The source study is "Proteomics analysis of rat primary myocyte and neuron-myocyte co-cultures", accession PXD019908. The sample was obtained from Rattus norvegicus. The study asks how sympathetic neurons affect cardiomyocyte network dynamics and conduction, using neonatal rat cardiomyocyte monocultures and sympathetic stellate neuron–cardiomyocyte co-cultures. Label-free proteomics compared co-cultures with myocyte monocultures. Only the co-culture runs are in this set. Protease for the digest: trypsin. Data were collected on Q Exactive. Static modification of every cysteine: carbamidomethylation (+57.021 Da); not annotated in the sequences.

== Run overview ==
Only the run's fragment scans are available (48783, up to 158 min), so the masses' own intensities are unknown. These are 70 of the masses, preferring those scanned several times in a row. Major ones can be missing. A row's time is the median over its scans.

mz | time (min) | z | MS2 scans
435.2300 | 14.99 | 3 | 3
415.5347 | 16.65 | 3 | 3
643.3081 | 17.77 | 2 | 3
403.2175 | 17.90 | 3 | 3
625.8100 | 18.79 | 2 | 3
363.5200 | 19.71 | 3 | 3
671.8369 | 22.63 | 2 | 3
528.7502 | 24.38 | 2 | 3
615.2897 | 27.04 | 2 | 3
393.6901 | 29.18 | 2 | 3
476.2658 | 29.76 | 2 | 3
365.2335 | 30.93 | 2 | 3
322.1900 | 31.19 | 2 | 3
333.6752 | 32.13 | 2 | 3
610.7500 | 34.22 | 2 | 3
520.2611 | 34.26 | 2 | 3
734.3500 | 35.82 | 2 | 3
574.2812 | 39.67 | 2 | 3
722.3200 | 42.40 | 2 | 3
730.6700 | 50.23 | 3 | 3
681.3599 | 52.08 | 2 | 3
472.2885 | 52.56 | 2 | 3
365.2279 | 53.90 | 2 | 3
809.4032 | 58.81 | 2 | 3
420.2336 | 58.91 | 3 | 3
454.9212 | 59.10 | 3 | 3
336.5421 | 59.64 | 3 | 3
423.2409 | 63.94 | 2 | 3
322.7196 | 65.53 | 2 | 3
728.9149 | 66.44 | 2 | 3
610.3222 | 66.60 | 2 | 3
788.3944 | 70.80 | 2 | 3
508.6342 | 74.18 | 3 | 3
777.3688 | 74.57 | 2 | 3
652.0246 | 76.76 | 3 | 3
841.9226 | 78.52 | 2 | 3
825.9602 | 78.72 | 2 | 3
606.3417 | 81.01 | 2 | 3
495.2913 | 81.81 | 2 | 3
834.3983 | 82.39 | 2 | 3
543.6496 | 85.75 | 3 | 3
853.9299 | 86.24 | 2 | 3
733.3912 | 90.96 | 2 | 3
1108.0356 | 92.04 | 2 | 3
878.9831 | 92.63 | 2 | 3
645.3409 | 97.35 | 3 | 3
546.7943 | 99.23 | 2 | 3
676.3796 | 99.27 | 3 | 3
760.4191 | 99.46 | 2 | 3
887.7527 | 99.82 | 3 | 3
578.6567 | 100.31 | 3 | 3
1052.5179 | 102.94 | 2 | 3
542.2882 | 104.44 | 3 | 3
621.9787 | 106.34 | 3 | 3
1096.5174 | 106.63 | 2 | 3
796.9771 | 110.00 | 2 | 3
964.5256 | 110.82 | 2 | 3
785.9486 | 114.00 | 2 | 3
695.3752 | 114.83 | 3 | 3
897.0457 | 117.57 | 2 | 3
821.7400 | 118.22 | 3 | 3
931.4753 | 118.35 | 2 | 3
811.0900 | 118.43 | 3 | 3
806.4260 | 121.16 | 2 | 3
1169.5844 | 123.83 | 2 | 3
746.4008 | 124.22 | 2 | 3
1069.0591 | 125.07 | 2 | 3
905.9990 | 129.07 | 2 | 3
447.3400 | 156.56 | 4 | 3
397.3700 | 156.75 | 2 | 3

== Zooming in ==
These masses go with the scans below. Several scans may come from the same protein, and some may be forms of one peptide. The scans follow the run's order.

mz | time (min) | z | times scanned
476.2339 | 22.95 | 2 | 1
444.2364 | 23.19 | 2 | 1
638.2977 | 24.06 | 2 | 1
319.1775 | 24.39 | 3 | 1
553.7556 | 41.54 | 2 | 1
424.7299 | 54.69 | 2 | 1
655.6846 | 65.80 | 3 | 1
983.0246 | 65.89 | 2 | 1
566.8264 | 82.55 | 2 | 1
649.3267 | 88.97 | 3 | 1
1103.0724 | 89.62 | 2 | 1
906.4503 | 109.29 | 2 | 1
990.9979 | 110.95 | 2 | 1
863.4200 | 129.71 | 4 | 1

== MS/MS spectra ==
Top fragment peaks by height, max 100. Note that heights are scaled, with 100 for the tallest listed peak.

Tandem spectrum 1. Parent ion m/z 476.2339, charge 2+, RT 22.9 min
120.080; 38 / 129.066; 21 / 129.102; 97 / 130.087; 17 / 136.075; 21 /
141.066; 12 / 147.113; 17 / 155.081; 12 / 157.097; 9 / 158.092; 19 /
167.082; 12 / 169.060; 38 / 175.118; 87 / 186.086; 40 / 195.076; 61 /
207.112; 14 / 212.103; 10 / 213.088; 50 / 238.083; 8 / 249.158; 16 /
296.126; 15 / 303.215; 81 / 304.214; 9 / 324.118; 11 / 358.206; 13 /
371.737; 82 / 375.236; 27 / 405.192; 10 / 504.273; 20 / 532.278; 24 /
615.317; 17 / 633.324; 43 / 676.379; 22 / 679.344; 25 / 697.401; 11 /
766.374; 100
First choice: GQSFNDKR
P(correct): 0.99
Protein: Disks large homolog 1 (Dlg1, A0A0G2K1M2)
Assigned peaks: imm(F) (120.080), a2 (158.092), b2-NH3 (169.060), y1 (175.118), b2 (186.086), y2 (303.215), y4 (532.278), y5 (679.344), y6 (766.374)

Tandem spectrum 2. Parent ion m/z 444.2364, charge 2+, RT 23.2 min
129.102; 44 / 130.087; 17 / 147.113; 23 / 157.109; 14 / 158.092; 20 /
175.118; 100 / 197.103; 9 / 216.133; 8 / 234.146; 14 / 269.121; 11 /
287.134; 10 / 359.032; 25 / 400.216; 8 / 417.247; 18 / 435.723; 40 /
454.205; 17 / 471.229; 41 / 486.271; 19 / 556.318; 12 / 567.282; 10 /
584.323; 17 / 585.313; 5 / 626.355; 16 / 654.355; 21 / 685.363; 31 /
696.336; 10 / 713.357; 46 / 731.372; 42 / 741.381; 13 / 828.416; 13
First choice: RGQELER
P(correct): 0.95
Protein: Dehydrogenase/reductase 7 (Dhrs7, D4A0T8)
Assigned peaks: y1-H2O (157.109), y1-NH3 (158.092), y1 (175.118), b2-NH3 (197.103), y2-NH3 (287.134), y3-NH3 (400.216), y3 (417.247), precursor-NH3^2+ (435.723), b4-NH3 (454.205), b4 (471.229), a5 (556.318), b5-NH3 (567.282), b5 (584.323), a6 (685.363), b6-NH3 (696.336), b6 (713.357), y6 (731.372)

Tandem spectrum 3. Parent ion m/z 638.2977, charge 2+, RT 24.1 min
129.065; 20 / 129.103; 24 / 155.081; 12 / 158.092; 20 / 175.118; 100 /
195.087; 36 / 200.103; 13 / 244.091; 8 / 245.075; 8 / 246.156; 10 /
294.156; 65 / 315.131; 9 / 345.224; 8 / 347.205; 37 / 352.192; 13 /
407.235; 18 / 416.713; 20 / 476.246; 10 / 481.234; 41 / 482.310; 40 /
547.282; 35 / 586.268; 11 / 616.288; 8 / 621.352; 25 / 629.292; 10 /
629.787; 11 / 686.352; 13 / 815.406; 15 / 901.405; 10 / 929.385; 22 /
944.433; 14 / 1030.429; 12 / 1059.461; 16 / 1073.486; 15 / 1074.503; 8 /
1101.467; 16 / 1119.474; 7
First choice: AGADEERAETAR
P(correct): 0.99
Protein: T-complex protein 1 subunit beta (Cct2, Q5XIM9)
Assigned peaks: b2 (129.065), y1-NH3 (158.092), y1 (175.118), b3 (200.103), internal GAD (244.091), internal DE (245.075), y2 (246.156), b4 (315.131), y3 (347.205), y6^2+ (352.192), y7^2+ (416.713), y4 (476.246), y8^2+ (481.234), y5 (547.282), precursor-H2O^2+ (629.292), precursor-NH3^2+ (629.787), y6-NH3 (686.352), y7-NH3 (815.406), b9 (929.385), y8-NH3 (944.433), b10 (1030.429), y9-NH3 (1059.461), a11 (1073.486), b11 (1101.467)

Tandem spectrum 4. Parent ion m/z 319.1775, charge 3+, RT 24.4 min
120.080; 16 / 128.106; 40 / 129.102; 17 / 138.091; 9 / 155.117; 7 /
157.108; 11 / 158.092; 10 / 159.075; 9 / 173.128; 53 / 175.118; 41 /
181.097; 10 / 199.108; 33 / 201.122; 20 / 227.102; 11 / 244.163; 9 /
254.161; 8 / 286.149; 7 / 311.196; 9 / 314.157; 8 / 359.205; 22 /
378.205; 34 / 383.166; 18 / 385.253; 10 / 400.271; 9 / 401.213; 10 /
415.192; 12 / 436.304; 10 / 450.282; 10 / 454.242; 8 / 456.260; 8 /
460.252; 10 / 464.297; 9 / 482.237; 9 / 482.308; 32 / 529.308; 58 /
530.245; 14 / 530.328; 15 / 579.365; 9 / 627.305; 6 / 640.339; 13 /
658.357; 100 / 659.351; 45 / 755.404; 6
First choice: VTPEERPK
P(correct): 0.99
Protein: Glucose-6-phosphate 1-dehydrogenase (G6pdx, P05370)
Assigned peaks: y1-H2O (129.102), a2 (173.128), b2 (201.122), y2 (244.163), y6^2+ (378.205), y3 (400.271), internal EER (415.192), y4 (529.308), y5-H2O (640.339), y5 (658.357), y6 (755.404)

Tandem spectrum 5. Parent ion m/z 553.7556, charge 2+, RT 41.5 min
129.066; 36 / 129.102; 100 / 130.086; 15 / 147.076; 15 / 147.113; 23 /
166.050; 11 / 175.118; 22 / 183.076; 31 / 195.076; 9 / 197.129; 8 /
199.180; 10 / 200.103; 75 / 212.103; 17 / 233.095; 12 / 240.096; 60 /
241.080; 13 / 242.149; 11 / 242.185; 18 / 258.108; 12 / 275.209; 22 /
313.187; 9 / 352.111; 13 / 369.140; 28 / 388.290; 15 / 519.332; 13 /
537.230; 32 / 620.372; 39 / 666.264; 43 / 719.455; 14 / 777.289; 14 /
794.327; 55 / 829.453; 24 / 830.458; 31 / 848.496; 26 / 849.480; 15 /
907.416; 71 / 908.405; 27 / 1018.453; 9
First choice: AQLQEACMR
P(correct): 0.99
Protein: Tripartite motif-containing protein 72 (Trim72, A0JPQ4)
Assigned peaks: y1 (175.118), b2-NH3 (183.076), b2 (200.103), b3 (313.187), y4 (537.230), y5 (666.264), y6-NH3 (777.289), y6 (794.327), y7 (907.416), y8-NH3 (1018.453)

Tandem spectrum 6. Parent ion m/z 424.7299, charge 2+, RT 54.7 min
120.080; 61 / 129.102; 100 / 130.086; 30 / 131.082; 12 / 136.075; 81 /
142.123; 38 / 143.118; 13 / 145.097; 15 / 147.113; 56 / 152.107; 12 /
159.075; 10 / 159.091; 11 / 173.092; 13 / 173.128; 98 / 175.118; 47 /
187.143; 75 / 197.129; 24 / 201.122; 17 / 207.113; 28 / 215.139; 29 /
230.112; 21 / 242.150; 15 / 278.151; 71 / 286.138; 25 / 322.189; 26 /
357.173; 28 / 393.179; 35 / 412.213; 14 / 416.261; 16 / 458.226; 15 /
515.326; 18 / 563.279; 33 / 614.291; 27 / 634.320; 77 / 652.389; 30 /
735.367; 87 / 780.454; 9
First choice: ITAGLDMK
P(correct): 0.99
Protein: T-complex protein 1 subunit beta (Cct2, Q5XIM9)
Assigned peaks: y1-H2O (129.102), y1-NH3 (130.086), y1 (147.113), a2 (187.143), b2-H2O (197.129), b2 (215.139), internal TAG (230.112), internal AGL (242.150), y2 (278.151), internal GLD (286.138), internal AGLD (357.173), y3 (393.179), y5 (563.279), y6 (634.320), y7 (735.367)

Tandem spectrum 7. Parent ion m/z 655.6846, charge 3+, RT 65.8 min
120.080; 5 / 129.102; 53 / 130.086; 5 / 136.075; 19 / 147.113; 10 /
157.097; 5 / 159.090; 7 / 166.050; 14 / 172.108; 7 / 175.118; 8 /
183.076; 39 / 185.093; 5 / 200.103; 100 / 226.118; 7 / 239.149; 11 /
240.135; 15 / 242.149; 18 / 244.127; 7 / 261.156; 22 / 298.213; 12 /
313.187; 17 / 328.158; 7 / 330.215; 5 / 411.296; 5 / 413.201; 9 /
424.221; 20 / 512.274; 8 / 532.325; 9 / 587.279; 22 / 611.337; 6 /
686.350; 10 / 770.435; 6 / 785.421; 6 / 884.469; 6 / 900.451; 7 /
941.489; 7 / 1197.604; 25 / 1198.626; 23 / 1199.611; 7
First choice: AQIQAQKPSIDVVYYNK
P(correct): 0.99
Protein: Sideroflexin-3 (Sfxn3, Q9JHY2)
Assigned peaks: y1-H2O (129.102), y1-NH3 (130.086), imm(Y) (136.075), y1 (147.113), internal PS-CO (157.097), a2 (172.108), b2-NH3 (183.076), internal PS (185.093), b2 (200.103), internal QI (242.149), y2-NH3 (244.127), y2 (261.156), b3 (313.187), internal PSID (413.201), y3 (424.221), b5 (512.274), y4 (587.279), internal PSIDVV (611.337), y5 (686.350), y6 (785.421), y7 (900.451), y10 (1197.604)

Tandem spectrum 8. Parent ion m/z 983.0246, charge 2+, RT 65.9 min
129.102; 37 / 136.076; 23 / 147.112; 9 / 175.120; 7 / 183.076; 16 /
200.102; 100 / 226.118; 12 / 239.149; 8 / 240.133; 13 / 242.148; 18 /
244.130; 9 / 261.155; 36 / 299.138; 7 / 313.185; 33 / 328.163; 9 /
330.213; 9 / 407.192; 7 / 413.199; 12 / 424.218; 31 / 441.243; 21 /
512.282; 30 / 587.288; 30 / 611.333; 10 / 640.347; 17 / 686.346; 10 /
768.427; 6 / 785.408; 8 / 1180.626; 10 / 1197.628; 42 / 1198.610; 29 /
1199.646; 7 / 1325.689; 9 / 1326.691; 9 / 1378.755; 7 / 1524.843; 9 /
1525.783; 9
The same neutral mass as scan 7, in a different charge state and at about the same time. Recurring here: that scan's b5, y1, y2, y3, y4, y5, y6 and y10.
First choice: AQIQAQKPSIDVVYYNK
P(correct): 0.99
Protein: Sideroflexin-3 (Sfxn3, Q9JHY2)
Assigned peaks: y1-H2O (129.102), imm(Y) (136.076), y1 (147.112), b2-NH3 (183.076), b2 (200.102), internal QI (242.148), y2-NH3 (244.130), y2 (261.155), b3 (313.185), y3-NH3 (407.192), internal PSID (413.199), y3 (424.218), b4 (441.243), b5 (512.282), y4 (587.288), internal PSIDVV (611.333), b6 (640.347), y5 (686.346), b7 (768.427), y6 (785.408), b11 (1180.626), y10 (1197.628), y11 (1325.689), y11 iso1 (1326.691), b13 (1378.755)

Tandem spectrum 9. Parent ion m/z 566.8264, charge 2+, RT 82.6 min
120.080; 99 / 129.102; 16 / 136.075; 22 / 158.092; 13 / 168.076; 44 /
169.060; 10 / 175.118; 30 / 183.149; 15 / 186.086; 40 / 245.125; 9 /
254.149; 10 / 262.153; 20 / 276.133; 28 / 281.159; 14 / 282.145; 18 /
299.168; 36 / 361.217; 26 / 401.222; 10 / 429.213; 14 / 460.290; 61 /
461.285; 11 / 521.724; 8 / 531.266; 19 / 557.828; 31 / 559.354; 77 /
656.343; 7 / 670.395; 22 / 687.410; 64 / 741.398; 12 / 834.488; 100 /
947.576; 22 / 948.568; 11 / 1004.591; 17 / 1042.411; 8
First choice: QGIFQVVVSR
P(correct): 0.99
Protein: Sideroflexin-3 (Sfxn3, Q9JHY2)
Assigned peaks: imm(F) (120.080), a2 (158.092), b2-H2O (168.076), b2-NH3 (169.060), y1 (175.118), b2 (186.086), y2-NH3 (245.125), y2 (262.153), internal FQ (276.133), b3-H2O (281.159), b3-NH3 (282.145), b3 (299.168), y3 (361.217), b4-NH3 (429.213), y4 (460.290), precursor-H2O^2+ (557.828), y5 (559.354), b6-NH3 (656.343), y6-NH3 (670.395), y6 (687.410), y7 (834.488), y8 (947.576), y9 (1004.591)

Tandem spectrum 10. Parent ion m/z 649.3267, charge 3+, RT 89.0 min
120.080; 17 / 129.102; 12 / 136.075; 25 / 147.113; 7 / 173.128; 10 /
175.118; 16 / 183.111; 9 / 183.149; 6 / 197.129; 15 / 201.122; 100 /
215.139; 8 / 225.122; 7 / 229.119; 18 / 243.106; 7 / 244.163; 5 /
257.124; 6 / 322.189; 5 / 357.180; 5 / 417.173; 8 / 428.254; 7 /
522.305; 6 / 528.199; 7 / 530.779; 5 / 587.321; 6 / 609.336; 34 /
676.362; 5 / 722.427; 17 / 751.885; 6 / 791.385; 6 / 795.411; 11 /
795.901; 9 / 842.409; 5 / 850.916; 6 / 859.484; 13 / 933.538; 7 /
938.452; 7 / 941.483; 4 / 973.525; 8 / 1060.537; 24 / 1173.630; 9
First choice: DLQSSNQLSNHISSLFR
P(correct): 0.99
Protein: Glucose-6-phosphate 1-dehydrogenase (G6pdx, P05370)
Assigned peaks: imm(F) (120.080), y1 (175.118), a2 (201.122), b2 (229.119), y2 (322.189), b3 (357.180), internal QSSN (417.173), y4 (522.305), y9^2+ (530.779), y10^2+ (587.321), y5 (609.336), y6 (722.427), y13^2+ (751.885), y14^2+ (795.411), y15-NH3^2+ (850.916), y7 (859.484), y8 (973.525), y9 (1060.537), y10 (1173.630)

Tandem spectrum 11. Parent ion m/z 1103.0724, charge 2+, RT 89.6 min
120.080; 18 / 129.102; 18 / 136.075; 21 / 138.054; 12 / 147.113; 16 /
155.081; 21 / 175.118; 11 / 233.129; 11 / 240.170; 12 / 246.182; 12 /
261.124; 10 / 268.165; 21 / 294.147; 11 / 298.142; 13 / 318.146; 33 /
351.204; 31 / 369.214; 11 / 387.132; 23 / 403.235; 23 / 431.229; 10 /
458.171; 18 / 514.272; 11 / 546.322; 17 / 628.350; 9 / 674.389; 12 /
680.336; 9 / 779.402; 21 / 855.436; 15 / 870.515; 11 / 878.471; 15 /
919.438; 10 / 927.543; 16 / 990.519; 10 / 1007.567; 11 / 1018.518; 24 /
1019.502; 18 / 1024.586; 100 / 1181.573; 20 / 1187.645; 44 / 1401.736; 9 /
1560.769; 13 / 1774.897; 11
First choice: YPGITLCNVYPGPVQSNVVK
P(correct): 0.99
Protein: Dehydrogenase/reductase 7 (Dhrs7, D4A0T8)
Assigned peaks: y1-H2O (129.102), imm(Y) (136.075), y1 (147.113), internal PG (155.081), a2 (233.129), y2 (246.182), b2 (261.124), internal PGI (268.165), b3 (318.146), internal PGPV (351.204), internal PGIT (369.214), a4 (403.235), b4 (431.229), b5-H2O (514.272), y5 (546.322), y6 (674.389), y8 (870.515), b8 (919.438), y9 (927.543), y10-NH3 (1007.567), b9 (1018.518), y10 (1024.586), b10 (1181.573), y11 (1187.645), y14 (1560.769), y16 (1774.897)

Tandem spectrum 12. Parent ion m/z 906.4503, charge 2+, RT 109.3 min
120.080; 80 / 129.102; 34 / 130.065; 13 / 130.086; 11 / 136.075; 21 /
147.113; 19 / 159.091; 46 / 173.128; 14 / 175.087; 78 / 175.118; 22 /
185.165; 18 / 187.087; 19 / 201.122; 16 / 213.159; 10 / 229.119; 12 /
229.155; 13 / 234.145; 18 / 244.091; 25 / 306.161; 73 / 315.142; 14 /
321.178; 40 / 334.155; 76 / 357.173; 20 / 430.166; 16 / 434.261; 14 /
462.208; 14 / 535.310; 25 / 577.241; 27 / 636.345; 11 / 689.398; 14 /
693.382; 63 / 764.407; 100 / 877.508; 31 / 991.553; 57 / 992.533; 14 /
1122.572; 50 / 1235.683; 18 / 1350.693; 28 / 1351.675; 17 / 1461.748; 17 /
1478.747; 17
First choice: FWQDLMNIAGTTLSSK
P(correct): 0.99
Protein: T-complex protein 1 subunit beta (Cct2, Q5XIM9)
Assigned peaks: imm(F) (120.080), y1-H2O (129.102), y1-NH3 (130.086), y1 (147.113), imm(W) (159.091), internal LS-CO (173.128), internal LS (201.122), internal DL (229.119), y2 (234.145), internal QD (244.091), a2 (306.161), y3 (321.178), b2 (334.155), y4 (434.261), b3 (462.208), y5 (535.310), b4 (577.241), y6 (636.345), y7 (693.382), y8 (764.407), y9 (877.508), y10 (991.553), y11 (1122.572), y12 (1235.683), y13 (1350.693), y14-NH3 (1461.748), y14 (1478.747)

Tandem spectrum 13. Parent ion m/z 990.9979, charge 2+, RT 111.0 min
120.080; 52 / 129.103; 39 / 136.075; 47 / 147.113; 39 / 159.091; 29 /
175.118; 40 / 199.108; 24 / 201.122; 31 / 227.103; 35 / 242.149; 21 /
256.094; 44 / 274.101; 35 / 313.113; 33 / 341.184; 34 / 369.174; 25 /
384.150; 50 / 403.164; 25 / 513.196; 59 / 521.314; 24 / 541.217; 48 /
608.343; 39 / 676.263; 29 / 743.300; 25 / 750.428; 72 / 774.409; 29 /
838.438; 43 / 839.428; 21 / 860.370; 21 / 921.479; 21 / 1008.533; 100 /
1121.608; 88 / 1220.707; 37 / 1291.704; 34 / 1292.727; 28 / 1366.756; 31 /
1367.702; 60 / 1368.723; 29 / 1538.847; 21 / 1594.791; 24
First choice: EGSIGDMAVLGITESFQVK
P(correct): 0.99
Protein: T-complex protein 1 subunit beta (Cct2, Q5XIM9)
Assigned peaks: imm(F) (120.080), y1-H2O (129.103), y1 (147.113), internal SI (201.122), b3-H2O (256.094), b3 (274.101), b4-H2O (369.174), y4 (521.314), b6-H2O (541.217), y5 (608.343), b8-H2O (743.300), y7 (838.438), b9 (860.370), y9 (1008.533), y10 (1121.608), y11 (1220.707), y12 (1291.704), y15 (1594.791)

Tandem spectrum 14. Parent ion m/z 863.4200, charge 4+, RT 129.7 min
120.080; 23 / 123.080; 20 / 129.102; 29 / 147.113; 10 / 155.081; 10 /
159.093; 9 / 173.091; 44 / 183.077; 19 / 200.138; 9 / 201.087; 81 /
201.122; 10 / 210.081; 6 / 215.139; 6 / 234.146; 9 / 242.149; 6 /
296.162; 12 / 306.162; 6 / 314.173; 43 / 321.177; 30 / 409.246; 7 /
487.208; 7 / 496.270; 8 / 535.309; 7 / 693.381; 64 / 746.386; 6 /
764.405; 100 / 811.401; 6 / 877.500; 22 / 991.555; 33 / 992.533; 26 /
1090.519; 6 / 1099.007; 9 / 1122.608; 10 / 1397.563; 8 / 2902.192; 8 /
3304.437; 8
Against scan 12, this peptide measures about 1638.76 Da heavier. Recurring here: that scan's y1, y2, y3, y5, y7, y8 and y9.
First choice: EALLSSAVDHGSDEVKFWQDLMN[Deamidated]IAGTTLSSK
P(correct): 0.65
Also possible: EALLSSAVDHGSDEVKFWQDLMNIAGTTLSSK with an M+1 precursor - 0.15; EALLSSAVDHGSDEVKFWQ[Deamidated]DLMNIAGTTLSSK - 0.10
The 1 Da shift has two readings: isotope or deamidation.
Protein: T-complex protein 1 subunit beta (Cct2, Q5XIM9)
Assigned peaks (first sequence): imm(F) (120.080), y1-H2O (129.102), y1 (147.113), imm(W) (159.093), a2 (173.091), b2-H2O (183.077), b2 (201.087), internal LS (201.122), internal TL (215.139), y2 (234.146), internal IAG (242.149), b3-H2O (296.162), b3 (314.173), y3 (321.177), b4-H2O (409.246), b5-H2O (496.270), y5 (535.309), y7 (693.381), y8 (764.405), b16-NH3^2+ (811.401), y9 (877.500), y10 (992.533), b20-H2O^2+ (1099.007)

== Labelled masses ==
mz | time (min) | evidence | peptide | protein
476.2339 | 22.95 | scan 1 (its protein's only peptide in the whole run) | GQSFNDKR | Dlg1 (rests on one peptide)
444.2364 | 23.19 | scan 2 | RGQELER | Dhrs7
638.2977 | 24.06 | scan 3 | AGADEERAETAR | Cct2
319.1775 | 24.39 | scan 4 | VTPEERPK | G6pdx
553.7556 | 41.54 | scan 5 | AQLQEACMR | Trim72
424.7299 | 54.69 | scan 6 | ITAGLDMK | Cct2
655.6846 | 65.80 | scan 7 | AQIQAQKPSIDVVYYNK | Sfxn3
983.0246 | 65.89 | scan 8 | AQIQAQKPSIDVVYYNK | Sfxn3
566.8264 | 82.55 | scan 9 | QGIFQVVVSR | Sfxn3
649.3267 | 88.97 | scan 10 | DLQSSNQLSNHISSLFR | G6pdx
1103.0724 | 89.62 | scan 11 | YPGITLCNVYPGPVQSNVVK | Dhrs7
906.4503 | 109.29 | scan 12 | FWQDLMNIAGTTLSSK | Cct2
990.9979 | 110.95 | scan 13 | EGSIGDMAVLGITESFQVK | Cct2
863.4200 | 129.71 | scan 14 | EALLSSAVDHGSDEVKFWQDLMN[Deamidated]IAGTTLSSK (uncertain) | Cct2

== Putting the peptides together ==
- Scans 2 and 11: 2 peptides of Dehydrogenase/reductase 7 (Dhrs7, D4A0T8). These scans cover residues 83-89 and 224-243 of its 338 residues.
- Scans 3, 6, 12, 13 and 14: 5 peptides of T-complex protein 1 subunit beta (Cct2, Q5XIM9). These scans cover residues 14-25, 139-170 and 474-500 of its 535 residues.
- Scans 4 and 10: 2 peptides of Glucose-6-phosphate 1-dehydrogenase (G6pdx, P05370). These scans cover residues 90-97 and 176-192 of its 515 residues.
- Scans 7, 8 and 9: 2 peptides of Sideroflexin-3 (Sfxn3, Q9JHY2). These scans cover residues 223-232 and 303-319 of its 321 residues.